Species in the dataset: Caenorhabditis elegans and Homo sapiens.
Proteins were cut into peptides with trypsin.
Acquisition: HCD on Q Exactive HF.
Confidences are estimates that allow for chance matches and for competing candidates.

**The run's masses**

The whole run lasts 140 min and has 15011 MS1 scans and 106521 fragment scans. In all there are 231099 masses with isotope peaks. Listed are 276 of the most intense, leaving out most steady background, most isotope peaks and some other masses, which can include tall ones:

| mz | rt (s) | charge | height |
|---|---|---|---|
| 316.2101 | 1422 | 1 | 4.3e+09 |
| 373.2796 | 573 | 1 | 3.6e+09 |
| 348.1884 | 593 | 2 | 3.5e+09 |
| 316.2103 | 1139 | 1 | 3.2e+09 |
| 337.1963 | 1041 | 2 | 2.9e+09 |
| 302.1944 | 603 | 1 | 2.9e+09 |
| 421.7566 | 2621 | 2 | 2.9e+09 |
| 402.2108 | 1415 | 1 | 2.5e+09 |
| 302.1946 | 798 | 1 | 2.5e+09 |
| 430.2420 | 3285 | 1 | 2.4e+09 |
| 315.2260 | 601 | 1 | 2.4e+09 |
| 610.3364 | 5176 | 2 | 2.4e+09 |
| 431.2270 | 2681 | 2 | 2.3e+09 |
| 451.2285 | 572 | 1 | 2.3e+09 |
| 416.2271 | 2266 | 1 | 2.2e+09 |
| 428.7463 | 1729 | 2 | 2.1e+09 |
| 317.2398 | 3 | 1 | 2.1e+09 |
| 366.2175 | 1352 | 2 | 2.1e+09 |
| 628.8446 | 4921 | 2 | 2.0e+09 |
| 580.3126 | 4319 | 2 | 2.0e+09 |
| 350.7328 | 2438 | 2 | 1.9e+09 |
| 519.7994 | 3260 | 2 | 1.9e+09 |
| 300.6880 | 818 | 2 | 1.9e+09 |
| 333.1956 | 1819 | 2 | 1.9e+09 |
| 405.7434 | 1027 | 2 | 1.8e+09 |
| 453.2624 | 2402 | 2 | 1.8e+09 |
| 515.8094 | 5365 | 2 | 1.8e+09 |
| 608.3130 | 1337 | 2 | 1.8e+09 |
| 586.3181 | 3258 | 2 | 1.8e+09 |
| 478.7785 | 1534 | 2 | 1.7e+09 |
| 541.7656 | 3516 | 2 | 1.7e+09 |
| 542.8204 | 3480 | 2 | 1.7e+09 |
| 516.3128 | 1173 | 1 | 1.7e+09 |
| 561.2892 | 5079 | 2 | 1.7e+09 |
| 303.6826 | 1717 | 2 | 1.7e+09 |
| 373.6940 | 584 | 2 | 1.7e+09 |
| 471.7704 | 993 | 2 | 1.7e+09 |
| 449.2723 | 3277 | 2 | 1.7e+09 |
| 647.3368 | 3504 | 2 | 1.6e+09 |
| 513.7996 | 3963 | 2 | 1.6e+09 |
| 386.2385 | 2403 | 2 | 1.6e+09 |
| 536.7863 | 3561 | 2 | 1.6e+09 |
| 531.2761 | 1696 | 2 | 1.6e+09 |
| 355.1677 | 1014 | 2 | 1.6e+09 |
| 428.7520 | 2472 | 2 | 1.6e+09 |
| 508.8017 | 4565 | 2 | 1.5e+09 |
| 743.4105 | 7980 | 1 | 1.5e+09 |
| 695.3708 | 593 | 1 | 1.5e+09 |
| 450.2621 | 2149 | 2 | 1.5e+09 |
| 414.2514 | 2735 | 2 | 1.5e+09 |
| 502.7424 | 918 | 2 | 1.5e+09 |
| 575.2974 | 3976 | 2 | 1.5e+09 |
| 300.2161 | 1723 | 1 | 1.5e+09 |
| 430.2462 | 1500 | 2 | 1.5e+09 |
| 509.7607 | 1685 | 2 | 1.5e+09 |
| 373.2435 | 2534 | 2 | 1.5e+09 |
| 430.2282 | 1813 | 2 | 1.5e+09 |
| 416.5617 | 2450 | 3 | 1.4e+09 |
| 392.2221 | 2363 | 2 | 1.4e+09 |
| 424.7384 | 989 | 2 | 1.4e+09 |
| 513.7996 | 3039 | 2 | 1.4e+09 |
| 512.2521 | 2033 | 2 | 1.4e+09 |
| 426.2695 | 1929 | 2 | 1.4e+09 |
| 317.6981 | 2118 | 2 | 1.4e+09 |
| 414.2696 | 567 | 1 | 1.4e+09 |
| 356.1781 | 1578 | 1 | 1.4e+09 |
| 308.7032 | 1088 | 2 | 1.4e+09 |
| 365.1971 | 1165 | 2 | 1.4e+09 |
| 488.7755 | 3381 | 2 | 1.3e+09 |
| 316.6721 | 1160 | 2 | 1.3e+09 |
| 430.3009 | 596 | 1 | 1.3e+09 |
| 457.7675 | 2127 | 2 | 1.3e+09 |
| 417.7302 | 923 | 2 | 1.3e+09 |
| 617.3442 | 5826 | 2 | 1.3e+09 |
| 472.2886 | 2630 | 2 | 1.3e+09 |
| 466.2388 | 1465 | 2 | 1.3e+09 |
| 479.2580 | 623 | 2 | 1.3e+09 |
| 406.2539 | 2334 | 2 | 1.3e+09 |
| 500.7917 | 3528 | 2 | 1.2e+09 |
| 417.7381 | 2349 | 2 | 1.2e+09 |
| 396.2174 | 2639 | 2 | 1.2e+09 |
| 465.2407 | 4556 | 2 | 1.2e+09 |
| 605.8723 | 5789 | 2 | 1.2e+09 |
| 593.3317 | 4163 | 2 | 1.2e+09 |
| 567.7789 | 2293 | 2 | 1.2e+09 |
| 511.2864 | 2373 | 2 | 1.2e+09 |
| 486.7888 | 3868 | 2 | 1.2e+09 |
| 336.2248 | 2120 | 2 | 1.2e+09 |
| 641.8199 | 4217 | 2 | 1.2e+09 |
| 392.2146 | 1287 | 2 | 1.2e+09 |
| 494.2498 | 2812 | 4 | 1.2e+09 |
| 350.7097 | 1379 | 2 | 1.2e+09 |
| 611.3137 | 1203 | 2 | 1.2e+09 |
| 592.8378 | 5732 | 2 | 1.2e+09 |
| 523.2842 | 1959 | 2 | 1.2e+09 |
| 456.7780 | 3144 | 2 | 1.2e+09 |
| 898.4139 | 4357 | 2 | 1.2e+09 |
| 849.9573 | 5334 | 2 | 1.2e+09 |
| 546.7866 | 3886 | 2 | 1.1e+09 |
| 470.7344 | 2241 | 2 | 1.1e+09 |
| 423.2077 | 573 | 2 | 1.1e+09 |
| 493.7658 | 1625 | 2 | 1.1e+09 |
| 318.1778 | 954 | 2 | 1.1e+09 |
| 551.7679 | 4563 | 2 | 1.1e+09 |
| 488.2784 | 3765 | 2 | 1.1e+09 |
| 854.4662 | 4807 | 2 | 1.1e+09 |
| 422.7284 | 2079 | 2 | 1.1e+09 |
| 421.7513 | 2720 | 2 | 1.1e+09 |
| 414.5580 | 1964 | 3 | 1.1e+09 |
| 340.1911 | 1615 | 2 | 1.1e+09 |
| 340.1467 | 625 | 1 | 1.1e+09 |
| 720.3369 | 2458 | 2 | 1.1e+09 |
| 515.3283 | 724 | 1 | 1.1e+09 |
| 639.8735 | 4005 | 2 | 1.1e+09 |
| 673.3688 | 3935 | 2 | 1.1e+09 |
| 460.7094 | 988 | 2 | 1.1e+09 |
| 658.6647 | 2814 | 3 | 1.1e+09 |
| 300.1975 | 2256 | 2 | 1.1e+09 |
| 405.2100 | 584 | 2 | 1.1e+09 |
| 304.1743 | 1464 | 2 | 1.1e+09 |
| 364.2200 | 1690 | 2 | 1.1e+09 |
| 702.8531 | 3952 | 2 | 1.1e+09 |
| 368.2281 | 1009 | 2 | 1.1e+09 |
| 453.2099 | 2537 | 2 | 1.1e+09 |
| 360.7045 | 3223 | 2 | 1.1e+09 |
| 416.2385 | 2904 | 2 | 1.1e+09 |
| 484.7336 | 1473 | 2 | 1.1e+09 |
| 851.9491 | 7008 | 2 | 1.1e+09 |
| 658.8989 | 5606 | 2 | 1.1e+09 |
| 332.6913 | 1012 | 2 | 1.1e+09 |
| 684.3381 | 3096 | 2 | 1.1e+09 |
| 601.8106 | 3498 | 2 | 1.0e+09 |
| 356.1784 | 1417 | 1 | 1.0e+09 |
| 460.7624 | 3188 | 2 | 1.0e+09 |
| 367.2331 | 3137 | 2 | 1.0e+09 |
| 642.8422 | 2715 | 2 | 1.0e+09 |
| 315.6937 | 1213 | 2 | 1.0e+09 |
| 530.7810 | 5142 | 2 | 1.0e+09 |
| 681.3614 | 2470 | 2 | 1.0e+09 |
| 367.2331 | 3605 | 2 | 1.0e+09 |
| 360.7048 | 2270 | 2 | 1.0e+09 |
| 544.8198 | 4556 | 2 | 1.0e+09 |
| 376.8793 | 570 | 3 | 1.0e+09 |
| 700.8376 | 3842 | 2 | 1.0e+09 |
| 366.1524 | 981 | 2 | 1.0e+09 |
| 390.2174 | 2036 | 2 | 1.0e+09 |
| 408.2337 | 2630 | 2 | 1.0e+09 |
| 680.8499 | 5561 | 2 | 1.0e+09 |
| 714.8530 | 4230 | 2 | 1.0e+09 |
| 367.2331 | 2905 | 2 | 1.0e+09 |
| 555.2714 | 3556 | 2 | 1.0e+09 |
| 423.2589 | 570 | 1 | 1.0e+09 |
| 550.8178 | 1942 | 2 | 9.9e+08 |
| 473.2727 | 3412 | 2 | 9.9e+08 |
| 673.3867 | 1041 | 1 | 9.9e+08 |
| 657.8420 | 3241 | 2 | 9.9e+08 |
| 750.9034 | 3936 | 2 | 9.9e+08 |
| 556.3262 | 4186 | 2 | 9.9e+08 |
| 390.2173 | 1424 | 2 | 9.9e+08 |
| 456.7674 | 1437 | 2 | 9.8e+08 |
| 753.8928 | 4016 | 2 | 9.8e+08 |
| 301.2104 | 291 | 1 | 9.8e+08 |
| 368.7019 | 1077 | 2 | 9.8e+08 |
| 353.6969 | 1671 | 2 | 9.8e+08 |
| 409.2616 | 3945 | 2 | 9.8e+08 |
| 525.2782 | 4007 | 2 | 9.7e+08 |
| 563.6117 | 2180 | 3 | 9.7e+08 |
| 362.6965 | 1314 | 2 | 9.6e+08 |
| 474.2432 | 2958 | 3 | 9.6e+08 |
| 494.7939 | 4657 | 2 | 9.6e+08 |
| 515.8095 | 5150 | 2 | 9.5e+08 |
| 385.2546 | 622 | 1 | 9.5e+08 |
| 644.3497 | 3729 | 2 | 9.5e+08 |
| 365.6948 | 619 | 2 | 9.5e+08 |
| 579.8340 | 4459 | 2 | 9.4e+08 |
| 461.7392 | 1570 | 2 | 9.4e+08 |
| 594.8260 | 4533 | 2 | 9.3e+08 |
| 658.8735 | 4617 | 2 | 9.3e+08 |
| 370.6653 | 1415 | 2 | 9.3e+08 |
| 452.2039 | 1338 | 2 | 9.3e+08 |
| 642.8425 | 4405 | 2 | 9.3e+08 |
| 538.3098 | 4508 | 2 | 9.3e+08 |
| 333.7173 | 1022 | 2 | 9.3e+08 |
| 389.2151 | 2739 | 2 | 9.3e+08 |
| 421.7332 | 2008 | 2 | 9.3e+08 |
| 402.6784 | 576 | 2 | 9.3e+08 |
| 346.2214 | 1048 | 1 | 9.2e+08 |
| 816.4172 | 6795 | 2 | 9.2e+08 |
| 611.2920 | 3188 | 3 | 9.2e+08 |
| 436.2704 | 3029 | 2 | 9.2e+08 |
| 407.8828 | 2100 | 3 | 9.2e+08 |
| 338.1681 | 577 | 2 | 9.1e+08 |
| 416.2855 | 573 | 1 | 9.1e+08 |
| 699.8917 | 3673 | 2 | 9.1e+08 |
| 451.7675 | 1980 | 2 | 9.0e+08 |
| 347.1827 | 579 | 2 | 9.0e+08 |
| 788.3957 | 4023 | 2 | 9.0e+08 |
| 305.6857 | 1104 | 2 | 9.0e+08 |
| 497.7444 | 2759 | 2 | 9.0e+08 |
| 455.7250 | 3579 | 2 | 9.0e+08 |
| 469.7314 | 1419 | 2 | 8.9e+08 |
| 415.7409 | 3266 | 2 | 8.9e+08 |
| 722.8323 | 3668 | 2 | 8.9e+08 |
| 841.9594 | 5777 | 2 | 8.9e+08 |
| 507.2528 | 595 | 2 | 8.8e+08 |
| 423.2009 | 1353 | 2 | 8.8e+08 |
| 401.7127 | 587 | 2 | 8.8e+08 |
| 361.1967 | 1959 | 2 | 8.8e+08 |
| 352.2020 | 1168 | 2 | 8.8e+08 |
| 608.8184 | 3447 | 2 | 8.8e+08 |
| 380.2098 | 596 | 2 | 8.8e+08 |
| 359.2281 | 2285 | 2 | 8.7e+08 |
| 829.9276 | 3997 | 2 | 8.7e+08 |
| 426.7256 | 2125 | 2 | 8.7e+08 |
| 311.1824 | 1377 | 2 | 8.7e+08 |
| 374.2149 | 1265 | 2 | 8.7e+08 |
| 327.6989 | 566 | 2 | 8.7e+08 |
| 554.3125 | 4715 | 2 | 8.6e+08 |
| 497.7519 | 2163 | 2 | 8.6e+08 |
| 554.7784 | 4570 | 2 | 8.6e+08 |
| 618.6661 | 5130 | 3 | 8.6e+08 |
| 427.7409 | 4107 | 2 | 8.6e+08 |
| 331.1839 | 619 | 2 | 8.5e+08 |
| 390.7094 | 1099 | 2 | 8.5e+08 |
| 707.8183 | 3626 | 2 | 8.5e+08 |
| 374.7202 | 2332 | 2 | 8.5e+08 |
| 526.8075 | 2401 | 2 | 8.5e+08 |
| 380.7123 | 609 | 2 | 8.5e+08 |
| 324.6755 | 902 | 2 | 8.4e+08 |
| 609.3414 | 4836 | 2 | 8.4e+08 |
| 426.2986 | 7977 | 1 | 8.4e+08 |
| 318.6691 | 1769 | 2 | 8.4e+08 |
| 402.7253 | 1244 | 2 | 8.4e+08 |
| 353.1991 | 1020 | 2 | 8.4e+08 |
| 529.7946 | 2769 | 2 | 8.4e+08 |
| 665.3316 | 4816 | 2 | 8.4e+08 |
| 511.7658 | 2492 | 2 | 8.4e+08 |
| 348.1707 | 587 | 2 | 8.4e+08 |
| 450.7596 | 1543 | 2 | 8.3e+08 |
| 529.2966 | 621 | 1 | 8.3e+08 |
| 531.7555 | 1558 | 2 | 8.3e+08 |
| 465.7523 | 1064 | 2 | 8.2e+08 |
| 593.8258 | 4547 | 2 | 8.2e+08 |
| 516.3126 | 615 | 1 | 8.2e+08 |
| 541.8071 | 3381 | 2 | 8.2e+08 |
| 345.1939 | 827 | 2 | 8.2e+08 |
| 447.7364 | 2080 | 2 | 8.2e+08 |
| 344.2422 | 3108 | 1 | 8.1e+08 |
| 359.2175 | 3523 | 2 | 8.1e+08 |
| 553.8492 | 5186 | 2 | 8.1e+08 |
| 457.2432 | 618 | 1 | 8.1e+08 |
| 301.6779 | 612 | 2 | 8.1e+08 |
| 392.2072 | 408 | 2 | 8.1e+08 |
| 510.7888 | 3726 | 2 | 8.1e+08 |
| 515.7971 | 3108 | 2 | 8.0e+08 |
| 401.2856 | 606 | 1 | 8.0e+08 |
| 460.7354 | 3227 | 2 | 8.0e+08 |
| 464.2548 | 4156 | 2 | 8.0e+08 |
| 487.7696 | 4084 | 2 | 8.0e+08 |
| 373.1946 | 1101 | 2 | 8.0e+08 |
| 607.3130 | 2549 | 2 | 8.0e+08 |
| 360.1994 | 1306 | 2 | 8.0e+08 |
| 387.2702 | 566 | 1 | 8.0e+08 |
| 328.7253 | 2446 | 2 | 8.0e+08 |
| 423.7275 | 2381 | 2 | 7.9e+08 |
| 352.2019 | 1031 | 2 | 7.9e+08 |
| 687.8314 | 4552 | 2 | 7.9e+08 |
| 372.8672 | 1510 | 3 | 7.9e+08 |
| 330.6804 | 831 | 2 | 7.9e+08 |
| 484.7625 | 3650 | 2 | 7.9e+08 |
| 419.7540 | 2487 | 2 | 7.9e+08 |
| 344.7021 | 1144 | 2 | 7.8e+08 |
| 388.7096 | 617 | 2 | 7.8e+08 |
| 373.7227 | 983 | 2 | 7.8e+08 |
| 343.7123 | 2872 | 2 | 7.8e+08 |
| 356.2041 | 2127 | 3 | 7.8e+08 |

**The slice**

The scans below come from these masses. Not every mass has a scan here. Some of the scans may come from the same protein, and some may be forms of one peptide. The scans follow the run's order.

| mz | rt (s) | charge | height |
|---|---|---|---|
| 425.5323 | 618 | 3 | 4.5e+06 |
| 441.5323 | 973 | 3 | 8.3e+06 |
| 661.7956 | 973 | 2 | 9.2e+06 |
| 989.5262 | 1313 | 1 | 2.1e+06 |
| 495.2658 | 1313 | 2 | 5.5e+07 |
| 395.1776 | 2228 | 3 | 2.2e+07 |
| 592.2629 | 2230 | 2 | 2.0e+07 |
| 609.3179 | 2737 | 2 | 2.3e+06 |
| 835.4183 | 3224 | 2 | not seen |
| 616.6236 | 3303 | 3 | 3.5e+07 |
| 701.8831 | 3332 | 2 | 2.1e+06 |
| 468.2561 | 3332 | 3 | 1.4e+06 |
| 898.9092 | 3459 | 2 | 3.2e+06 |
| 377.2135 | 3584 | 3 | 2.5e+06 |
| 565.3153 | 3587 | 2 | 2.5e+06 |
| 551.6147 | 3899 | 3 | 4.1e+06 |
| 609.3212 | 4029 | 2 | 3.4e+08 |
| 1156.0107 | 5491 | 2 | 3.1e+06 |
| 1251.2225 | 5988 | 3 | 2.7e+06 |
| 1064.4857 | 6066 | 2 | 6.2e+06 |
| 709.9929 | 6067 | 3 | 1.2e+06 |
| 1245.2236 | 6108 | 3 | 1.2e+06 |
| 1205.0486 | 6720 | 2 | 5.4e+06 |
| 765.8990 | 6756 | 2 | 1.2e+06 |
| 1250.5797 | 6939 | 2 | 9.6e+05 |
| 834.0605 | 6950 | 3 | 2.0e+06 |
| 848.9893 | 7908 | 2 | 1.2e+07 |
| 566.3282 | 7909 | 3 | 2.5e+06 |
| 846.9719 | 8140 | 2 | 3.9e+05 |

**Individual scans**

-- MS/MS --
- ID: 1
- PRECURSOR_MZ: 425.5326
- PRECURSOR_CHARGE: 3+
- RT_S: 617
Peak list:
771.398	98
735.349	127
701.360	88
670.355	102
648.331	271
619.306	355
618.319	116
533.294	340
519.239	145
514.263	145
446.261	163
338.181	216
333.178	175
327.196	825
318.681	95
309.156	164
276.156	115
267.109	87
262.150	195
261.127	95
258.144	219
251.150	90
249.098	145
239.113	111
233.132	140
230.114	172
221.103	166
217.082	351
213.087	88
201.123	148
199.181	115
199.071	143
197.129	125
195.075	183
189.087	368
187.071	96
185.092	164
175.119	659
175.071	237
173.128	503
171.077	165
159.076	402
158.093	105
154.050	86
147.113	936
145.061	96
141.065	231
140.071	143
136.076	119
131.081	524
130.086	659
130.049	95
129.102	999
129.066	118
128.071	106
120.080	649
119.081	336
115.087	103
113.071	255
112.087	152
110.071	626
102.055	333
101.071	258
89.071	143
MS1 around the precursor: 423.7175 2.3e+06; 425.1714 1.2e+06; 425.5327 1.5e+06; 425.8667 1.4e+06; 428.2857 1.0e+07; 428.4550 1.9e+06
Sequence: ASETDTHSIGEK
Chance of being right: 0.99
Protein: BCL2/adenovirus E1B 19 kDa protein-interacting protein 3 (BNIP3, Q12983, Homo sapiens)
What each peak is: immonium E (102.055), immonium H (110.071), y(1)-H2O (129.102), y(1)-NH3 (130.086), a(2) (131.081), b(2)-H2O (141.065), y(1) (147.113), b(2) (159.076), y(2)-H2O (258.144), y(2) (276.156), y(3) (333.178), int HSI (338.181), y(4) (446.261), y(5) (533.294), y(6) (670.355), y(7) (771.398)

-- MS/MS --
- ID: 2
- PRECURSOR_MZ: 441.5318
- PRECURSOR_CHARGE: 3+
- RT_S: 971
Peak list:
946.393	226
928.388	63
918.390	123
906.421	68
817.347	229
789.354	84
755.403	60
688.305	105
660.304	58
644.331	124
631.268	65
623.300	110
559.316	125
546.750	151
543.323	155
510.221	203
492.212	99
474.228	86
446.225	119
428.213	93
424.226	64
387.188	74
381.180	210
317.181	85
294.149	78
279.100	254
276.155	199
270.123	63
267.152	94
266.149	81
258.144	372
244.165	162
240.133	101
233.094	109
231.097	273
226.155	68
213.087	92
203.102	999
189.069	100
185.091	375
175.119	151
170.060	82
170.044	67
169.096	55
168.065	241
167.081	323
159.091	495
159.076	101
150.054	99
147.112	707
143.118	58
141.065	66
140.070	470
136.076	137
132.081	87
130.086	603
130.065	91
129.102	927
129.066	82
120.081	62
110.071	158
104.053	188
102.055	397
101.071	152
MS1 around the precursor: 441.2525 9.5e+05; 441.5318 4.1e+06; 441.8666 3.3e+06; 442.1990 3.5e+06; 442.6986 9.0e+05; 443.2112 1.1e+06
Sequence: TEWSREEEEK
Chance of being right: 0.99
Protein: Cell division cycle 5-like protein (CDC5L, Q99459, Homo sapiens)
What each peak is: immonium E (102.055), y(1)-H2O (129.102), y(1)-NH3 (130.086), y(1) (147.112), immonium W (159.091), y(3) 2+ (203.102), b(2)-H2O (213.087), b(2) (231.097), y(2)-H2O (258.144), y(2) (276.155), y(3)-H2O (387.188), y(8) 2+ (546.750), b(5) (660.304), b(6) (789.354), y(7) (906.421), b(7) (918.390)

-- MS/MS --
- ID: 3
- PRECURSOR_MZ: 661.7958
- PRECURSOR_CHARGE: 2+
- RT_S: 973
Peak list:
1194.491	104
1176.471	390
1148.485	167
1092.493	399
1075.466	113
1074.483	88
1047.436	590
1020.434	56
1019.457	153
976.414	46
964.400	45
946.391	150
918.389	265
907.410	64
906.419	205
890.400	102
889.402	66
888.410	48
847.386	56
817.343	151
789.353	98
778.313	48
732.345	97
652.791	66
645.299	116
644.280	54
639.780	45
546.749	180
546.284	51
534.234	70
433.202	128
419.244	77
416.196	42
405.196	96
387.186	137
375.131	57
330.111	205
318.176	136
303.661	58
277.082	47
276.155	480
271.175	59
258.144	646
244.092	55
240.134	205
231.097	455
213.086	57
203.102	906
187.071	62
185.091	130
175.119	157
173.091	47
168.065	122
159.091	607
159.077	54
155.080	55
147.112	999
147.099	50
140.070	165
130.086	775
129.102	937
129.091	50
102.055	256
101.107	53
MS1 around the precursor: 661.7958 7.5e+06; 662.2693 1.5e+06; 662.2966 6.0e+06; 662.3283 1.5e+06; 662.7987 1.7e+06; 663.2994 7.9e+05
The same neutral mass as scan 2, in a different charge state and at about the same time. The peaks in common include that scan's b(2), b(6), b(7), y(1), y(2), y(7) and y(8) 2+.
Sequence: TEWSREEEEK
Chance of being right: 0.99
Protein: Cell division cycle 5-like protein (CDC5L, Q99459, Homo sapiens)
What each peak is: immonium K (101.107), immonium E (102.055), y(1)-H2O (129.102), y(1)-NH3 (130.086), y(1) (147.112), immonium W (159.091), a(2) (203.102), b(2)-H2O (213.086), b(2) (231.097), y(2)-H2O (258.144), y(2) (276.155), y(3)-H2O (387.186), y(3) (405.196), y(4) (534.234), y(8) 2+ (546.749), precursor-H2O 2+ (652.791), b(6) (789.353), y(7)-H2O (888.410), a(7) (890.400), y(7) (906.419), b(7) (918.389), b(8) (1047.436), y(8)-H2O (1074.483), y(8)-NH3 (1075.466), y(8) (1092.493), a(9) (1148.485), b(9) (1176.471)
Probable co-eluting peptide: EAM[Oxidation]EDGEIDGNK, 2+, precursor 662.27. Ions: y(3) (318.176), y(4) (433.202), y(5) (546.284), y(7) (732.345), y(9) (976.414), y(11) (1194.491)

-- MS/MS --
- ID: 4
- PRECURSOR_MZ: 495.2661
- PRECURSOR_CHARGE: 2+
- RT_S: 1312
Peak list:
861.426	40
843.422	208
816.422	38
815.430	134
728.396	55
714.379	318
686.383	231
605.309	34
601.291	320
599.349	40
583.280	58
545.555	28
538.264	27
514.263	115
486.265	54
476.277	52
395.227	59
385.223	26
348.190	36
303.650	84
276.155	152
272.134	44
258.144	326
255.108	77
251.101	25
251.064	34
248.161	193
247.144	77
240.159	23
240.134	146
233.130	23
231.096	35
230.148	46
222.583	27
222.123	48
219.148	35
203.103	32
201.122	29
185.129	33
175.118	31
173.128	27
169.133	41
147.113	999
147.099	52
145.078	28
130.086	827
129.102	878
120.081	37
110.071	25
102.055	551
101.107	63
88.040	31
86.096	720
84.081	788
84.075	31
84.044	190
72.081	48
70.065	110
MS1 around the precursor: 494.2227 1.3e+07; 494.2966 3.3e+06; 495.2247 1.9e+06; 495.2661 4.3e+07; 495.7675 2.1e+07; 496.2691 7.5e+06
Sequence: DRIESLEK
Chance of being right: 0.99
Protein: Cell division cycle 5-like protein (CDC5L, Q99459, Homo sapiens)
What each peak is: immonium E-H2O (84.044), immonium K-NH3 (84.081), immonium L/I (86.096), a(1) (88.040), immonium K (101.107), immonium E (102.055), y(1)-H2O (129.102), y(1)-NH3 (130.086), y(1) (147.113), int SL-CO (173.128), int SL (201.122), b(2)-NH3 (255.108), y(2)-H2O (258.144), b(2) (272.134), y(2) (276.155), b(3) (385.223), y(4) (476.277), precursor-H2O 2+ (486.265), b(4) (514.263), b(5)-H2O (583.280), b(5) (601.291), y(5) (605.309), a(6) (686.383), b(6) (714.379), a(7) (815.430), b(7) (843.422)

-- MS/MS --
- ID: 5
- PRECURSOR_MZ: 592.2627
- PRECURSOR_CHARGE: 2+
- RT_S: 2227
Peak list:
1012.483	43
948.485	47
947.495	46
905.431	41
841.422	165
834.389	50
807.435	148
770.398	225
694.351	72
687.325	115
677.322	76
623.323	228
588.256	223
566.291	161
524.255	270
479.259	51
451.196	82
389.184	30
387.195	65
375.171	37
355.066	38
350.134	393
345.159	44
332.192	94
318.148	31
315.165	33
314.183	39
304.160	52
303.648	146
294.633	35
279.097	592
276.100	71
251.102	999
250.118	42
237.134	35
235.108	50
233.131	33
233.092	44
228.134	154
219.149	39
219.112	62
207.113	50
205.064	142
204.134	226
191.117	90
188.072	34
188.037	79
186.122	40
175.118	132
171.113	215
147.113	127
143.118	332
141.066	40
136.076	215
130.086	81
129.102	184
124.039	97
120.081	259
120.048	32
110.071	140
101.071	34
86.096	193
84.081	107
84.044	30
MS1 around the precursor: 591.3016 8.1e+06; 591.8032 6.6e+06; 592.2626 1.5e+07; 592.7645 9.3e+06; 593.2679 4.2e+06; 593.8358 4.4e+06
Sequence: DYAFVHM[Oxidation]ER
Chance of being right: 0.99
Protein: RNA-binding protein 4 (RBM4, Q9BWF3, Homo sapiens) (or a close relative)
What each peak is: immonium E-H2O (84.044), immonium H (110.071), immonium F (120.081), immonium Y (136.076), y(1) (175.118), int AF-CO (191.117), int YA-CO (207.113), int AF (219.112), int YA (235.108), int VH (237.134), a(2) (251.102), b(2) (279.097), y(4) 2+ (294.633), y(2) (304.160), b(3) (350.134), y(3)-CH4SO (387.195), y(3) (451.196), y(4)-CH4SO (524.255), y(4) (588.256), y(5)-CH4SO (623.323), y(5) (687.325), y(6)-CH4SO (770.398), y(6) (834.389), y(7) (905.431)
Probable co-eluting peptide: VAGM[Oxidation]LQSFQGK, 2+, precursor 591.30. Ions: y(1) (147.113), b(2) (171.113), y(2) (204.134), b(3) (228.134), y(3) (332.192), b(4) (375.171), y(4) (479.259), y(5) (566.291), y(6) (694.351), y(7) (807.435)

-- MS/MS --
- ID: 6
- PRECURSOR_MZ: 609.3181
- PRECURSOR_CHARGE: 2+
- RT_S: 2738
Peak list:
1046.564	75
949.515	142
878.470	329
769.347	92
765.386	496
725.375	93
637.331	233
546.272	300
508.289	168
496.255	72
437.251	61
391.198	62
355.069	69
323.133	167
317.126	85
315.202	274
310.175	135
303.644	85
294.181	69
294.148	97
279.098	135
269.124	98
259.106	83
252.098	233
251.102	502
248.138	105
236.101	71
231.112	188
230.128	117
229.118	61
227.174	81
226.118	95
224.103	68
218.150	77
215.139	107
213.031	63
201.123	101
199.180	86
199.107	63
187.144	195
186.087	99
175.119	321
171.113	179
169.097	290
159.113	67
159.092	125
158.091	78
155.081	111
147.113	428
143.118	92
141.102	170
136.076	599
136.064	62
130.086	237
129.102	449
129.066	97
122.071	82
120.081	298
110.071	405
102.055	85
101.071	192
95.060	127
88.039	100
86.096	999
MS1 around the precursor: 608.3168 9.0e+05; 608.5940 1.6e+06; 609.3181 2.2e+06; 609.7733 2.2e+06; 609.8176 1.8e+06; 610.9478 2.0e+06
Sequence: NGPALQEAYVR
Chance of being right: 0.99
Protein: Drebrin-like protein (DBNL, Q9UJU6, Homo sapiens)
What each peak is: immonium L/I (86.096), immonium Q (101.071), immonium E (102.055), immonium Y (136.076), y(1)-NH3 (158.091), y(1) (175.119), int GPA (226.118), b(3)-NH3 (252.098), b(3) (269.124), b(4)-NH3 (323.133), y(3) (437.251), y(4) (508.289), y(5) (637.331), y(6) (765.386), y(7) (878.470), y(8) (949.515), y(9) (1046.564)

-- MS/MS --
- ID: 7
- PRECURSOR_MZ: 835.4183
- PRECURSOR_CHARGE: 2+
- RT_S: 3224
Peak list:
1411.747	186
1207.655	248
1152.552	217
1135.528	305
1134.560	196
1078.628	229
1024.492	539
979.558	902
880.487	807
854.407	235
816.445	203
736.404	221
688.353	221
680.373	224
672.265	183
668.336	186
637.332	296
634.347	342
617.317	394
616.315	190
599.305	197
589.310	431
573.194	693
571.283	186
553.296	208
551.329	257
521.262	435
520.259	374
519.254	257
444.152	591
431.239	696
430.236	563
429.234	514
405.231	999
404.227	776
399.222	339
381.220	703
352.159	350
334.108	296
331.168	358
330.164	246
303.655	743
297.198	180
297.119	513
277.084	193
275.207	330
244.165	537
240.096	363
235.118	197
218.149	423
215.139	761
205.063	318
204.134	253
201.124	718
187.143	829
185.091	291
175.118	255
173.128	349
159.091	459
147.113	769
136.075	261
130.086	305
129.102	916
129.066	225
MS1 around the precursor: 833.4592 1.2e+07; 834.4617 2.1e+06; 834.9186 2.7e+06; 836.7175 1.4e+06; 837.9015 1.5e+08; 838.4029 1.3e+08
Sequence: EQGM[Oxidation]EVVSIEGIHPK picked at isotope +1
Chance of being right: 0.99
Protein: Kelch-like ECH-associated protein 1 (KEAP1, Q14145, Homo sapiens)
What each peak is: y(1)-H2O (129.102), y(1)-NH3 (130.086), y(1) (147.113), b(2)-H2O (240.096), y(2) (244.165), b(3)-H2O (297.119), int SIE (330.164), int GM[Oxidation]E (334.108), y(3) (381.220), int VSIE (429.234), b(4)-H2O (444.152), y(5) (551.329), b(5)-H2O (573.194), b(6)-H2O (672.265), y(6) (680.373), y(8) (880.487), y(9) (979.558), y(10) (1078.628), y(11) (1207.655)

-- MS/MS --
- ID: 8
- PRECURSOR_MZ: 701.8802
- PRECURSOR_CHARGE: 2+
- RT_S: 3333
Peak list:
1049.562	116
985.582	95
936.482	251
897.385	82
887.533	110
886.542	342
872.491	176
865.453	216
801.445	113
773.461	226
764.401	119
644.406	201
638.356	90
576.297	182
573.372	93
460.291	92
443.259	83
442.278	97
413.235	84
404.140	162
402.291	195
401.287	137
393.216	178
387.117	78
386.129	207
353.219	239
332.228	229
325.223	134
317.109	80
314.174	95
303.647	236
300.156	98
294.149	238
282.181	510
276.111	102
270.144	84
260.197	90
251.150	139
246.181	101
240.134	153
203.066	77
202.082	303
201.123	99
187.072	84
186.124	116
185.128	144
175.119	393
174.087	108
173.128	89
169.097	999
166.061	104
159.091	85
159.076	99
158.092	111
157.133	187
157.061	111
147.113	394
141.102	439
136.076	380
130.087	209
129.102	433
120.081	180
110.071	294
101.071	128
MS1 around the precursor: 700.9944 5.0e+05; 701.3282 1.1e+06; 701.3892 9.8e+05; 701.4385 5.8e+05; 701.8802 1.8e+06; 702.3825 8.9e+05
Sequence: NSDSILEAIQK[Carbamidomethyl]K
Chance of being right: 0.90
Protein: NADH dehydrogenase [ubiquinone] flavoprotein 2, mitochondrial (NDUFV2, P19404, Homo sapiens)
What each peak is: immonium Q (101.071), y(1)-H2O (129.102), y(1)-NH3 (130.087), y(1) (147.113), a(2) (174.087), b(2) (202.082), int LEA (314.174), b(3) (317.109), y(2) (332.228), b(4)-H2O (386.129), b(4)-NH3 (387.117), b(4) (404.140), y(3)-H2O (442.278), y(3)-NH3 (443.259), y(3) (460.291), y(4) (573.372), y(5) (644.406), y(6) (773.461), y(7) (886.542)

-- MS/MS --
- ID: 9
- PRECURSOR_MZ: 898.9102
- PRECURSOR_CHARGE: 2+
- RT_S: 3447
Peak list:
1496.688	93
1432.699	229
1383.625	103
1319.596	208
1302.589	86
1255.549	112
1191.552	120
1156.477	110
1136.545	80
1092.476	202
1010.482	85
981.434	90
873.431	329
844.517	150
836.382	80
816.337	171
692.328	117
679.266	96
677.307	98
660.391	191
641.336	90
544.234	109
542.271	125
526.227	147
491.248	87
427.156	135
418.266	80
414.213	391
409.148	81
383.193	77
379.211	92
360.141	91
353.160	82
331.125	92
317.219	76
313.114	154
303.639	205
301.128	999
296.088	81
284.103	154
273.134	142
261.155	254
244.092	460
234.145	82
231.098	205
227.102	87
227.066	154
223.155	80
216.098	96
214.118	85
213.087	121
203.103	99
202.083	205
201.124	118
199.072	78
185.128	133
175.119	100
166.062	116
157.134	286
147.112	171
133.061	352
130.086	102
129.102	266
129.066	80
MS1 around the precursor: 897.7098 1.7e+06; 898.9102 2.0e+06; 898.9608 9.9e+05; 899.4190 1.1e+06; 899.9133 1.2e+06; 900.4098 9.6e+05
Sequence: unidentified

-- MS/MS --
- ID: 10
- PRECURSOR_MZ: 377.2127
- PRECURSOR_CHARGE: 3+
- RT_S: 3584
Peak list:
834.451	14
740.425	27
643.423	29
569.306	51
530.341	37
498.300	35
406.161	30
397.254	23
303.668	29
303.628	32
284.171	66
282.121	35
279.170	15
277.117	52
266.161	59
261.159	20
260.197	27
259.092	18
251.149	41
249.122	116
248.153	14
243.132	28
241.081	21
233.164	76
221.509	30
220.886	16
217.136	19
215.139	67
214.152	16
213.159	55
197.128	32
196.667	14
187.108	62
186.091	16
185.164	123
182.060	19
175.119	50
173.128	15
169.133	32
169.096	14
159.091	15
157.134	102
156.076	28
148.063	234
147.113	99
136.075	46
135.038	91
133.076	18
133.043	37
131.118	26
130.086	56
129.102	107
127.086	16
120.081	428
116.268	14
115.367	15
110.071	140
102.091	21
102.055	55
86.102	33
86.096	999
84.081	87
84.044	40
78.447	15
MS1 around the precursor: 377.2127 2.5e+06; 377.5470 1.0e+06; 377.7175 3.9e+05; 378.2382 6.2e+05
Sequence: IFEELTLHK
Chance of being right: 0.85
Protein: Kelch-like ECH-associated protein 1 (KEAP1, Q14145, Homo sapiens)
What each peak is: immonium E-H2O (84.044), immonium K-NH3 (84.081), immonium L/I (86.096), immonium E (102.055), immonium H (110.071), immonium F (120.081), y(1)-H2O (129.102), y(1)-NH3 (130.086), y(1) (147.113), int LT-H2O (197.128), int LT (215.139), a(2) (233.164), int EE-H2O (241.081), int EL (243.132), int FE-CO (249.122), int LH (251.149), int EE (259.092), b(2) (261.159), y(2)-H2O (266.161), int FE (277.117), y(2) (284.171), y(3) (397.254), int FEE (406.161), y(4) (498.300), y(6) (740.425)

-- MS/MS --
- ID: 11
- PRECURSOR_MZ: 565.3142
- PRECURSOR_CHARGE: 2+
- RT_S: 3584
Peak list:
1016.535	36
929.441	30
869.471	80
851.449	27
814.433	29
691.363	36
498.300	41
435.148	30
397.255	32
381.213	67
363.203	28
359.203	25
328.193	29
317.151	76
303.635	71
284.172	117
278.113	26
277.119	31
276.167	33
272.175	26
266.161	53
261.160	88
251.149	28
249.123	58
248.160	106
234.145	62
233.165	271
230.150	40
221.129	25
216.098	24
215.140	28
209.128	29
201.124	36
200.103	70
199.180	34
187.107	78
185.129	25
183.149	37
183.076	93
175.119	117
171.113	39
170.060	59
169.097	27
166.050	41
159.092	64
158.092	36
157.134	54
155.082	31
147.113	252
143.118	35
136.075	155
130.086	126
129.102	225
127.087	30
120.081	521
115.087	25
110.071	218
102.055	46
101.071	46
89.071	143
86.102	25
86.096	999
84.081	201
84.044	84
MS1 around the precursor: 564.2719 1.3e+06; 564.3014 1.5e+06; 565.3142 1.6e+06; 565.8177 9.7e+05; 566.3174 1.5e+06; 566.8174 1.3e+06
The same neutral mass as scan 10, in a different charge state and at about the same time. Recurring here: that scan's b(2), y(1), y(2), y(3) and y(4).
Sequence: IFEELTLHK
Chance of being right: 0.99
Protein: Kelch-like ECH-associated protein 1 (KEAP1, Q14145, Homo sapiens)
What each peak is: immonium E-H2O (84.044), immonium K-NH3 (84.081), immonium L/I (86.096), immonium E (102.055), immonium H (110.071), immonium F (120.081), y(1)-H2O (129.102), y(1)-NH3 (130.086), y(1) (147.113), int LT (215.140), a(2) (233.165), int FE-CO (249.123), int LH (251.149), b(2) (261.160), y(2)-H2O (266.161), int FE (277.119), y(2) (284.172), y(3) (397.255), y(4) (498.300), y(7) (869.471), y(8) (1016.535)

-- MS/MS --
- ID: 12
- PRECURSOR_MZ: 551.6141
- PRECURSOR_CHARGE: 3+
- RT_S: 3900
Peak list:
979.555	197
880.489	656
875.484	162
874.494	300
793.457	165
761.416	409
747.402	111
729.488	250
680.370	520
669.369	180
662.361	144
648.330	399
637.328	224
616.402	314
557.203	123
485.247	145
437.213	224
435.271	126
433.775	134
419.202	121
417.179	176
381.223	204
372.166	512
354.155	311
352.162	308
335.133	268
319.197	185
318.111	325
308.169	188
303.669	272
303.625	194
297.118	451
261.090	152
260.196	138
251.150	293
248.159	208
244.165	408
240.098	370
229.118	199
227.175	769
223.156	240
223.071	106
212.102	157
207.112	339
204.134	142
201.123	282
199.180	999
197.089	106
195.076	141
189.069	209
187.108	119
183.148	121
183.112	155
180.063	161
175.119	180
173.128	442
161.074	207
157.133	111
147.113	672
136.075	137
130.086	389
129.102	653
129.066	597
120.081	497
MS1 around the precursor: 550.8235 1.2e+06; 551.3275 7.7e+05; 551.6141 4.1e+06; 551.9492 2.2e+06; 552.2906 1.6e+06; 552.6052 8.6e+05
Sequence: EQGMEVVSIEGIHPK
Chance of being right: 0.99
Protein: Kelch-like ECH-associated protein 1 (KEAP1, Q14145, Homo sapiens)
What each peak is: y(1)-H2O (129.102), y(1)-NH3 (130.086), y(1) (147.113), b(2)-H2O (240.098), y(2) (244.165), b(3)-H2O (297.118), int GIH (308.169), int GME (318.111), y(3) (381.223), int GMEV (417.179), int EGIH (437.213), b(5)-H2O (557.203), y(6)-H2O (662.361), y(6) (680.370), y(7) (793.457), y(8) (880.489), y(9) (979.555)
Probable co-eluting peptide: SFHILAIATK, 2+, precursor 550.83. Ions: y(2) (248.159), y(3) (319.197), b(3) (372.166), b(4) (485.247), y(6) (616.402), b(6) (669.369), y(7) (729.488)

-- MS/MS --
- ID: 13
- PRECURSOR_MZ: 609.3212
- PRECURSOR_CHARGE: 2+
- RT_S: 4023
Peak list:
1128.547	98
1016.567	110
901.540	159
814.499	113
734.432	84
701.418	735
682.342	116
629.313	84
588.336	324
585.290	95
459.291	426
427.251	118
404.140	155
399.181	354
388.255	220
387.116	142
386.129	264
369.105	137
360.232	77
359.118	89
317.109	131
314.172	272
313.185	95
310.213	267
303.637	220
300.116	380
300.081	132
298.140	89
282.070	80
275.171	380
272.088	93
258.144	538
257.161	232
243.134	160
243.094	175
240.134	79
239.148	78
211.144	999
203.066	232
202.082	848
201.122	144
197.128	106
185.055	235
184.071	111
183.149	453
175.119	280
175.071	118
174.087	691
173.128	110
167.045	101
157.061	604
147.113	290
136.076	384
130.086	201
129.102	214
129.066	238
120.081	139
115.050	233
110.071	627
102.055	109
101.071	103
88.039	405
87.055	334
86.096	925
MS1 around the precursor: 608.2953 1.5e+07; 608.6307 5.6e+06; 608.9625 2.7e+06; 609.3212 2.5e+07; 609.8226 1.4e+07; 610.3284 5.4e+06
Relative to scan 8, the neutral mass is about 185.12 Da lighter. Shared peaks include that scan's b(2), b(3), b(4) and y(1). Shifted by that mass: scan 8's y(3) to 275.171 (y(2) here), y(4) to 388.255 (y(3) here), y(5) to 459.291 (y(4) here), y(6) to 588.336 (y(5) here), y(7) to 701.418 (y(6) here).
Sequence: NSDSILEAIQK
Chance of being right: 0.99
Protein: NADH dehydrogenase [ubiquinone] flavoprotein 2, mitochondrial (NDUFV2, P19404, Homo sapiens)
What each peak is: immonium L/I (86.096), a(1) (87.055), immonium D (88.039), immonium Q (101.071), immonium E (102.055), y(1)-H2O (129.102), y(1)-NH3 (130.086), y(1) (147.113), int SI-CO (173.128), a(2) (174.087), int SD-CO (175.071), b(2)-H2O (184.071), b(2)-NH3 (185.055), int SI (201.122), b(2) (202.082), int SD (203.066), int LE (243.134), y(2)-H2O (257.161), y(2)-NH3 (258.144), y(2) (275.171), b(3)-NH3 (300.081), int AIQ (313.185), int LEA (314.172), b(3) (317.109), b(4)-H2O (386.129), b(4)-NH3 (387.116), y(3) (388.255), b(4) (404.140), y(4) (459.291), y(5) (588.336), y(6) (701.418), y(7) (814.499), y(8) (901.540), y(9) (1016.567)

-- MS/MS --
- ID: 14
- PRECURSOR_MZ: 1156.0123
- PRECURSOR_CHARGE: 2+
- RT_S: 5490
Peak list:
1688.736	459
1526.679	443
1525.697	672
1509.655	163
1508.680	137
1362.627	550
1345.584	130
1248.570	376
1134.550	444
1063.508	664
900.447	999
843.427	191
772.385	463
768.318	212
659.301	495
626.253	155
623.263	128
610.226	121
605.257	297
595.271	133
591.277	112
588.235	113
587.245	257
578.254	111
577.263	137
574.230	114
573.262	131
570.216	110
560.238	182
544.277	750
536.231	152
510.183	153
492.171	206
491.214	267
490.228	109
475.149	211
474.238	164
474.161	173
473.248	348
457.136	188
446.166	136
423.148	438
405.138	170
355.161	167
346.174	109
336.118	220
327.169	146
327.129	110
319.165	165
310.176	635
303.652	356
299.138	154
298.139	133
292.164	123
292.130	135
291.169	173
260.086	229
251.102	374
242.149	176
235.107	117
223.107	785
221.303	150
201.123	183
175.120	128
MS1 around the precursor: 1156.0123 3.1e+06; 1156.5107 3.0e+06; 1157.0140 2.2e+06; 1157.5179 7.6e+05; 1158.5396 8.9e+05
Sequence: SYGDSLYYNNAYGALDAYYK
Chance of being right: 0.99
Protein: RNA-binding protein 4 (RBM4, Q9BWF3, Homo sapiens)
What each peak is: int SL (201.123), a(2) (223.107), int AY (235.107), int GAL (242.149), b(2) (251.102), int GDS (260.086), int AYG (292.130), y(2)-H2O (292.164), y(2) (310.176), int YGD (336.118), b(4)-H2O (405.138), b(4) (423.148), b(5)-H2O (492.171), b(5) (510.183), y(4) (544.277), a(6) (595.271), b(6)-H2O (605.257), b(6) (623.263), y(5) (659.301), b(7)-H2O (768.318), y(6) (772.385), y(7) (843.427), y(8) (900.447), y(9) (1063.508), y(10) (1134.550), y(11) (1248.570), y(12)-NH3 (1345.584), y(12) (1362.627), y(13)-NH3 (1508.680), y(13) (1525.697), y(14) (1688.736)

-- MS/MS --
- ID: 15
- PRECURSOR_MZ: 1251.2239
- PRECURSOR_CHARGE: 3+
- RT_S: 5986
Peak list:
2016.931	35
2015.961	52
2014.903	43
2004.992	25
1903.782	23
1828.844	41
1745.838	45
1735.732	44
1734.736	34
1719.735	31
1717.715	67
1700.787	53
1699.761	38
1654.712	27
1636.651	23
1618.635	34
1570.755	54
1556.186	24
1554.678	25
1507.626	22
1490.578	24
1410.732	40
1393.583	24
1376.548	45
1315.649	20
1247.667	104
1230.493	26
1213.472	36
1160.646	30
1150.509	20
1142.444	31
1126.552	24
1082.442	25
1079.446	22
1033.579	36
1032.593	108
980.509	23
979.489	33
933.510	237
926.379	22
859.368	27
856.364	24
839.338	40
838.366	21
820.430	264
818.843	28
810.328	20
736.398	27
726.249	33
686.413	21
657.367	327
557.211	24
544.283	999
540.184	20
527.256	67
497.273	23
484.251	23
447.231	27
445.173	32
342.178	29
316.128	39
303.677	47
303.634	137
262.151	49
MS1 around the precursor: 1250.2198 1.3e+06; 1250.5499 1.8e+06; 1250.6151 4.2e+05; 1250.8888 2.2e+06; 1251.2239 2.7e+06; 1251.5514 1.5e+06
Sequence: QGM[Oxidation]SHGELSSEAYNQVWEEC[Carbamidomethyl]YSQVLYLPGQSR picked at isotope +3
Chance of being right: 0.45
Not ruled out: QGM[Oxidation]SHGELSSEAYN[Deamidated]QVWEEC[Carbamidomethyl]YSQVLYLPGQSR picked at isotope +2 [0.25]; QGM[Oxidation]SHGELSSEAYNQ[Deamidated]VWEEC[Carbamidomethyl]YSQVLYLPGQSR picked at isotope +2 [0.25]
Deamidation and a 13C precursor both add about 1 Da.
Protein: Cell division cycle 5-like protein (CDC5L, Q99459, Homo sapiens)
What each peak is (top candidate): y(2) (262.151), int WE (316.128), int NQV (342.178), int WEE (445.173), y(4) (447.231), y(5)-NH3 (527.256), b(5)-NH3 (540.184), y(5) (544.283), b(5) (557.211), y(6) (657.367), b(7)-NH3 (726.249), y(7) (820.430), b(8)-H2O (838.366), b(8)-NH3 (839.338), b(8) (856.364), b(16)-NH3 2+ (859.368), b(9)-NH3 (926.379), y(8) (933.510), y(9) (1032.593), b(11)-NH3 (1142.444), y(10) (1160.646), b(12)-NH3 (1213.472), b(12) (1230.493), y(11) (1247.667), b(13)-NH3 (1376.548), b(13) (1393.583), y(12) (1410.732), b(14)-NH3 (1490.578), b(14) (1507.626), y(13) (1570.755), b(15)-NH3 (1618.635), y(29)-H2O 2+ (1699.761), b(16)-NH3 (1717.715), b(16) (1734.736), b(30)-NH3 2+ (1735.732), y(15) (1828.844), b(17)-NH3 (1903.782), y(16) (2014.903)

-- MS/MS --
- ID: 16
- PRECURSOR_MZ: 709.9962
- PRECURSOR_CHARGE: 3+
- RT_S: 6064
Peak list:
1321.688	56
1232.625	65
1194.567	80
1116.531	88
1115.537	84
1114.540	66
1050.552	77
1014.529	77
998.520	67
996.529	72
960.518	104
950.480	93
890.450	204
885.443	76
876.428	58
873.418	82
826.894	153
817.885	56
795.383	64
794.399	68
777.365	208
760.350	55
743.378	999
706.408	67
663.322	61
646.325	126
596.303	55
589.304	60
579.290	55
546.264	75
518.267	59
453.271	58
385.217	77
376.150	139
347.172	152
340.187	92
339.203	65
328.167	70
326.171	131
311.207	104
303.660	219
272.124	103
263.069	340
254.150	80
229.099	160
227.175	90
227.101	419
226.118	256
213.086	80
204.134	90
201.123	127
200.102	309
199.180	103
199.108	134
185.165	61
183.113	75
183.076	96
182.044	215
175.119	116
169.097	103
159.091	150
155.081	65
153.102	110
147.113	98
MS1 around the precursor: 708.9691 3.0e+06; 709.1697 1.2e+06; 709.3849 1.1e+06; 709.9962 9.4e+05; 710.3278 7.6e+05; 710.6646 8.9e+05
Sequence: DM[Oxidation]LESPDFSTVLNTC[Carbamidomethyl]LNR
Chance of being right: 0.90
Protein: Peroxisomal biogenesis factor 3 (PEX3, P56589, Homo sapiens)
What each peak is: y(1) (175.119), b(2) (263.069), b(3) (376.150), y(3)-NH3 (385.217), y(10) 2+ (589.304), y(5) (663.322), y(6) (777.365), y(7)-NH3 (873.418), y(7) (890.450)

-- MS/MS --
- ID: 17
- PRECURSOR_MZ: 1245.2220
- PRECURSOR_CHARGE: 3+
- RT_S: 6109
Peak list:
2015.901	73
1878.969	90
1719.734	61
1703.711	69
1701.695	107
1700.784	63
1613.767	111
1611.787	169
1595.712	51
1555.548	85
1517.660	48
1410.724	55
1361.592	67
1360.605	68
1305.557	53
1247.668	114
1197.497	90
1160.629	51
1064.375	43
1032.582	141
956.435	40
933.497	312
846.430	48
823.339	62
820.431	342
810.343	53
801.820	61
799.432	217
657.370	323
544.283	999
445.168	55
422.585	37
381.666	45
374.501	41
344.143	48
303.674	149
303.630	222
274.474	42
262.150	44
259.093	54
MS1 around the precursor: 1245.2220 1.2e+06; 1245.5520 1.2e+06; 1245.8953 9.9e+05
Sequence: QGMSHGELSSEAYNQVWEEC[Carbamidomethyl]YSQVLYLPGQSR picked at isotope +1
Chance of being right: 0.20
Not ruled out: QGMSHGELSSEAYN[Deamidated]QVWEEC[Carbamidomethyl]YSQVLYLPGQSR [0.15]; Q[Deamidated]GMSHGELSSEAYNQVWEEC[Carbamidomethyl]YSQVLYLPGQSR [0.10]; QGMSHGELSSEAYNQ[Deamidated]VWEEC[Carbamidomethyl]YSQVLYLPGQSR [0.05]
Protein: Cell division cycle 5-like protein (CDC5L, Q99459, Homo sapiens), if the peptide is right
What each peak is (top candidate): int EE (259.093), y(2) (262.150), int WEE (445.168), y(5) (544.283), y(6) (657.370), b(15)-NH3 2+ (801.820), b(15) 2+ (810.343), y(7) (820.431), b(8)-NH3 (823.339), y(8) (933.497), y(9) (1032.582), y(10) (1160.629), b(12)-NH3 (1197.497), y(11) (1247.668), y(12) (1410.724), b(16)-NH3 (1701.695)

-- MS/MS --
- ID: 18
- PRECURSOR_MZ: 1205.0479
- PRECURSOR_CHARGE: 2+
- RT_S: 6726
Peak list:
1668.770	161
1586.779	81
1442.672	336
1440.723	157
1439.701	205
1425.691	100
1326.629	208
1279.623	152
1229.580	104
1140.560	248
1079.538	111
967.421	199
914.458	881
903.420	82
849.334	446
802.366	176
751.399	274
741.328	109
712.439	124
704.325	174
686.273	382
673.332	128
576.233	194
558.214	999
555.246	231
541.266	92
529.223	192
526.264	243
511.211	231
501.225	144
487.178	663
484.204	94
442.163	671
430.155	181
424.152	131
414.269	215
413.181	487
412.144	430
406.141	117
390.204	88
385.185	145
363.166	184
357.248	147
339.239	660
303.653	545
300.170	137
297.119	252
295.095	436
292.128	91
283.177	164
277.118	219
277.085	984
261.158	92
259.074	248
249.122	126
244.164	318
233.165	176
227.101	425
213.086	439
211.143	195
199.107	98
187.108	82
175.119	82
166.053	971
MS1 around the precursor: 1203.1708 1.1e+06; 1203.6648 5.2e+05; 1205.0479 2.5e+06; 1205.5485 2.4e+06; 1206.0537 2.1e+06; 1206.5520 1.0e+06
Sequence: EGQDVPLKPDAEYPEWLFEM[Oxidation]
Chance of being right: 0.99
Protein: Large ribosomal subunit protein mL54 (MRPL54, Q6P161, Homo sapiens)
What each peak is: y(1) (166.053), y(2)-H2O (277.085), y(2) (295.095), b(3)-H2O (297.119), int PLK (339.239), int LFE (390.204), b(4)-H2O (412.144), int PEW (413.181), y(3)-H2O (424.152), b(4) (430.155), y(3) (442.163), a(5) (501.225), b(5)-H2O (511.211), int PEWL (526.264), b(5) (529.223), y(4) (555.246), int PEWLF (673.332), y(5) (741.328), y(7)-CH4SO (903.420), y(7) (967.421), b(10) (1079.538), b(12) (1279.623), b(13) (1442.672), b(15) (1668.770)

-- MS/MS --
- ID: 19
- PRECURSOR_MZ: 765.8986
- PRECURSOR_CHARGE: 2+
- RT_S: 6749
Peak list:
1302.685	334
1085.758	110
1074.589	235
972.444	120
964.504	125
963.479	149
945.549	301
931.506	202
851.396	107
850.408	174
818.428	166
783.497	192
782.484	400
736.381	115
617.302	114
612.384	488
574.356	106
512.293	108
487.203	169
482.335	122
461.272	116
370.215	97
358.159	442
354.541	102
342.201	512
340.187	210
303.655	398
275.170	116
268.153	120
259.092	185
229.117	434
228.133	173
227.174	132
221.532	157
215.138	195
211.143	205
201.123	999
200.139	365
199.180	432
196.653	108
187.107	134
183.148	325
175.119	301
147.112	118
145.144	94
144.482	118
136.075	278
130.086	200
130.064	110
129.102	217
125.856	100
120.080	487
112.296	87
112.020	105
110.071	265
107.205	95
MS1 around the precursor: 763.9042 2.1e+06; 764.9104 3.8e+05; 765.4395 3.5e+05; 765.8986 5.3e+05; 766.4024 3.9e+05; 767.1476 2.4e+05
Sequence: DIEEIIDELK[Carboxymethyl]AGK
Chance of being right: 0.75
Protein: NADH dehydrogenase [ubiquinone] flavoprotein 2, mitochondrial (NDUFV2, P19404, Homo sapiens), if the peptide is right
What each peak is: y(1)-H2O (129.102), y(1)-NH3 (130.086), y(1) (147.112), y(2)-NH3 (187.107), a(2) (201.123), b(2) (229.117), y(3) (275.170), int IID (342.201), b(3) (358.159), y(4) (461.272), b(4) (487.203), y(5) (574.356), y(7) (818.428), y(8) (931.506), y(11) (1302.685)

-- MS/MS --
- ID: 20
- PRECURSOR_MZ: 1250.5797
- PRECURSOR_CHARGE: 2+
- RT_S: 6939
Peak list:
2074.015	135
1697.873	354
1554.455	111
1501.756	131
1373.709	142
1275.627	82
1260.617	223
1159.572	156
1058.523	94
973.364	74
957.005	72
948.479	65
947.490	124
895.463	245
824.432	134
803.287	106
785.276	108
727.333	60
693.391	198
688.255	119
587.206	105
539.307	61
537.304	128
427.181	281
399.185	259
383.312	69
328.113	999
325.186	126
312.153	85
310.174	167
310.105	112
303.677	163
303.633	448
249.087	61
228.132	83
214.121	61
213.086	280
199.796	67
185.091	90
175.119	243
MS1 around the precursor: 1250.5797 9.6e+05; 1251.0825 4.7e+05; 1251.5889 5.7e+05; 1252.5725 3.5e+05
Sequence: DPDVC[Carbamidomethyl]TDPVQLTTYAMGVNIYK
Chance of being right: 0.90
Protein: Large ribosomal subunit protein mL54 (MRPL54, Q6P161, Homo sapiens)
What each peak is: a(2) (185.091), b(2) (213.086), int VQ (228.132), b(3)-H2O (310.105), y(2) (310.174), int PDV (312.153), int PVQ (325.186), b(3) (328.113), a(4) (399.185), b(4) (427.181), y(4) (537.304), b(5) (587.206), b(6) (688.255), y(6) (693.391), b(7)-H2O (785.276), b(7) (803.287), y(7) (824.432), y(8) (895.463), y(17)-H2O 2+ (948.479), y(9) (1058.523), y(10) (1159.572), y(11) (1260.617), y(12) (1373.709), y(13) (1501.756), y(15) (1697.873), y(18) (2074.015)

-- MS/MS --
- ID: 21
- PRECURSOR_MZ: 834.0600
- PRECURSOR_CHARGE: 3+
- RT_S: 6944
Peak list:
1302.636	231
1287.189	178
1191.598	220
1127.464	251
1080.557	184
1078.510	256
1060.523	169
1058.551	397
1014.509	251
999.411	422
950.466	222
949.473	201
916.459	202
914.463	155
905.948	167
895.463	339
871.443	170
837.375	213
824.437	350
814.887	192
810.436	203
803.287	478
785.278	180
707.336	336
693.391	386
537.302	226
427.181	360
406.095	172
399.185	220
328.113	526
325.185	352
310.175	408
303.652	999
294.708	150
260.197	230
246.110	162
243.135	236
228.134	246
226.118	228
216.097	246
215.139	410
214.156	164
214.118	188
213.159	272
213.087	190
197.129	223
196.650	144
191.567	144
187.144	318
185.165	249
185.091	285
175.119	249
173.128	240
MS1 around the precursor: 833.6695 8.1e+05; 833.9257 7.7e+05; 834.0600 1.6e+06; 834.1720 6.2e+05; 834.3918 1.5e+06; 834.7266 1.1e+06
The same neutral mass as scan 20, at another charge and at about the same time. Shared peaks include scan 20's b(3), b(4), b(7), y(2), y(4), y(6), y(7) and y(8).
Sequence: DPDVC[Carbamidomethyl]TDPVQLTTYAMGVNIYK
Chance of being right: 0.99
Protein: Large ribosomal subunit protein mL54 (MRPL54, Q6P161, Homo sapiens)
What each peak is: a(2) (185.091), b(2) (213.087), y(2) (310.175), int PVQ (325.185), b(3) (328.113), a(4) (399.185), b(4) (427.181), y(4) (537.302), y(6) (693.391), b(7)-H2O (785.278), b(7) (803.287), y(7) (824.437), y(8) (895.463), b(9) (999.411), y(19)-NH3 2+ (1078.510), b(10) (1127.464)

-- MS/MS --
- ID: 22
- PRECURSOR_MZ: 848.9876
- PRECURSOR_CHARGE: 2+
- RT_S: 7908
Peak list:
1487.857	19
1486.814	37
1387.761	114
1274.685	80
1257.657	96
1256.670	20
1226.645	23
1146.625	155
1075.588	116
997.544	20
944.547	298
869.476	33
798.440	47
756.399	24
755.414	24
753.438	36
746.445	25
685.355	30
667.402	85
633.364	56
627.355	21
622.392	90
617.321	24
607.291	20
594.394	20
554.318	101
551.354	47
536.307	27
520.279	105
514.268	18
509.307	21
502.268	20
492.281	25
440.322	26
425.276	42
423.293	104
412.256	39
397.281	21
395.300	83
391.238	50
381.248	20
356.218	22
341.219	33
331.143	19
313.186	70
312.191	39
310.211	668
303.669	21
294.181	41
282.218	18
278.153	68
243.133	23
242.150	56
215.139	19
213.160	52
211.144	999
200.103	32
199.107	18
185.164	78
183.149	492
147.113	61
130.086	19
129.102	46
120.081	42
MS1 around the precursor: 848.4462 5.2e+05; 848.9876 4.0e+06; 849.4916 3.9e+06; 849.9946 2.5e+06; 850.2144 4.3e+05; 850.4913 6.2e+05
Sequence: PLVIQAMPTLIELMK
Chance of being right: 0.99
Protein: Importin subunit beta-1 (KPNB1, Q14974, Homo sapiens)
What each peak is: y(1)-H2O (129.102), y(1)-NH3 (130.086), y(1) (147.113), a(2) (183.149), int LV-CO (185.164), int PT (199.107), int QA (200.103), b(2) (211.144), int LV (213.160), int TL (215.139), int IQ (242.150), int IE (243.133), y(2) (278.153), a(3) (282.218), int PTL-H2O (294.181), b(3) (310.211), int PTL (312.191), int IQA (313.186), int QAM (331.143), int VIQ (341.219), int LIE (356.218), y(3) (391.238), a(4) (395.300), int VIQA (412.256), b(4) (423.293), int PTLI (425.276), y(4)-H2O (502.268), y(4) (520.279), b(5) (551.354), int PTLIE (554.318), a(6) (594.394), b(6) (622.392), y(5) (633.364), int PTLIEL (667.402), y(6) (746.445), b(7) (753.438), y(8) (944.547), y(9) (1075.588), y(10) (1146.625), y(11)-H2O (1256.670), y(11)-NH3 (1257.657), y(11) (1274.685), y(12) (1387.761)

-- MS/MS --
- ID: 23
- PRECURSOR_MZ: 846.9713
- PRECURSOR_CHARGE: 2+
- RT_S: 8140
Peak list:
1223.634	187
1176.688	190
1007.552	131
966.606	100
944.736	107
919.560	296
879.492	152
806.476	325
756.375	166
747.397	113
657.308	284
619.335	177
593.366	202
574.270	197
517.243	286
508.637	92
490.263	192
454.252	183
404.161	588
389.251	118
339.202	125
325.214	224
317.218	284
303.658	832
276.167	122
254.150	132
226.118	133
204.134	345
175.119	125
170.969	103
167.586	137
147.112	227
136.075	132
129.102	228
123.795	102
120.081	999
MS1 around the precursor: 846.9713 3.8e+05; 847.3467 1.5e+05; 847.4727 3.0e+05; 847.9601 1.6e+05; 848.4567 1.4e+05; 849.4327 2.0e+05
Sequence: C[Pyro-carbamidomethyl]IFLGTVLGGVYILGK
Chance of being right: 0.70
Protein: Peroxisomal biogenesis factor 3 (PEX3, P56589, Homo sapiens), if the peptide is right
What each peak is: immonium F (120.081), y(1)-H2O (129.102), immonium Y (136.075), y(1) (147.112), y(2) (204.134), y(3) (317.218), b(3) (404.161), b(4) (517.243), b(5) (574.270), y(5) (593.366), b(6)-H2O (657.308), b(7)-H2O (756.375), y(8) (806.476), y(9) (919.560), y(12) (1176.688)

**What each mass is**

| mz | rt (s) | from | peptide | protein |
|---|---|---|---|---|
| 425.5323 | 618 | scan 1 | ASETDTHSIGEK | BNIP3 |
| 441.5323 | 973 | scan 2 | TEWSREEEEK | CDC5L |
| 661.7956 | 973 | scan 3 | TEWSREEEEK | CDC5L |
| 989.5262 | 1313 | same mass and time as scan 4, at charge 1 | DRIESLEK | CDC5L |
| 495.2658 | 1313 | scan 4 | DRIESLEK | CDC5L |
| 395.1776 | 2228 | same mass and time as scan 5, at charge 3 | DYAFVHM[Oxidation]ER | RBM4 (or a close relative) |
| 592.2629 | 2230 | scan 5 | DYAFVHM[Oxidation]ER | RBM4 (or a close relative) |
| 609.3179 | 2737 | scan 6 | NGPALQEAYVR | DBNL |
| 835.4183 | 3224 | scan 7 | EQGM[Oxidation]EVVSIEGIHPK picked at isotope +1 | KEAP1 |
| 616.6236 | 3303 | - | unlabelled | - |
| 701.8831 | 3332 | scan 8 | NSDSILEAIQK[Carbamidomethyl]K | NDUFV2 |
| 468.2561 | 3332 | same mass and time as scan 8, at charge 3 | NSDSILEAIQK[Carbamidomethyl]K | NDUFV2 |
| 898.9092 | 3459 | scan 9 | unlabelled | - |
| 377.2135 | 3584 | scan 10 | IFEELTLHK | KEAP1 |
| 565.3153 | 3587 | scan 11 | IFEELTLHK | KEAP1 |
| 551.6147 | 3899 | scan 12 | EQGMEVVSIEGIHPK | KEAP1 |
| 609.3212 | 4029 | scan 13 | NSDSILEAIQK | NDUFV2 |
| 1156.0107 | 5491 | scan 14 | SYGDSLYYNNAYGALDAYYK | RBM4 |
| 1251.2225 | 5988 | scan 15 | QGM[Oxidation]SHGELSSEAYNQVWEEC[Carbamidomethyl]YSQVLYLPGQSR picked at isotope +3 (uncertain) | CDC5L |
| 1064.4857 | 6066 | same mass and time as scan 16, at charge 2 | DM[Oxidation]LESPDFSTVLNTC[Carbamidomethyl]LNR | PEX3 |
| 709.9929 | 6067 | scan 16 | DM[Oxidation]LESPDFSTVLNTC[Carbamidomethyl]LNR | PEX3 |
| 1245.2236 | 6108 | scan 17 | QGMSHGELSSEAYNQVWEEC[Carbamidomethyl]YSQVLYLPGQSR picked at isotope +1 (only a guess) | CDC5L, if the peptide is right |
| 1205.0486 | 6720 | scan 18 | EGQDVPLKPDAEYPEWLFEM[Oxidation] | MRPL54 |
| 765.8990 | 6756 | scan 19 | DIEEIIDELK[Carboxymethyl]AGK (uncertain) | NDUFV2, if the peptide is right |
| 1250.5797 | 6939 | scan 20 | DPDVC[Carbamidomethyl]TDPVQLTTYAMGVNIYK | MRPL54 |
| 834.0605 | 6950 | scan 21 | DPDVC[Carbamidomethyl]TDPVQLTTYAMGVNIYK | MRPL54 |
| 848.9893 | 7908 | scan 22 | PLVIQAMPTLIELMK | KPNB1 |
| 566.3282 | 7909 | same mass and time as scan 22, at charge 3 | PLVIQAMPTLIELMK | KPNB1 |
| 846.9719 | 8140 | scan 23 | C[Pyro-carbamidomethyl]IFLGTVLGGVYILGK (uncertain) | PEX3, if the peptide is right |

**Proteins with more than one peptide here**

- Scans 2, 3, 4 and 15: 3 peptides of Cell division cycle 5-like protein (CDC5L, Q99459, Homo sapiens). These scans cover residues 61-70, 645-676 and 687-694 of its 802 residues. Scan 17 may belong here too.
- Scans 5 and 14: 2 peptides of RNA-binding protein 4 (RBM4, Q9BWF3, Homo sapiens). These scans cover residues 112-120 and 204-223 of its 364 residues. 1 of the peptides could also come from a close relative.
- Scans 7, 10, 11 and 12: 2 peptides of Kelch-like ECH-associated protein 1 (KEAP1, Q14145, Homo sapiens). These scans cover residues 117-131 and 304-312 of its 624 residues.
- Scans 8 and 13: 2 peptides of NADH dehydrogenase [ubiquinone] flavoprotein 2, mitochondrial (NDUFV2, P19404, Homo sapiens). These scans cover residues 144-155 of its 249 residues. Scan 19 may belong here too.
- Scans 18, 20 and 21: 2 peptides of Large ribosomal subunit protein mL54 (MRPL54, Q6P161, Homo sapiens). These scans cover residues 58-99 of its 138 residues.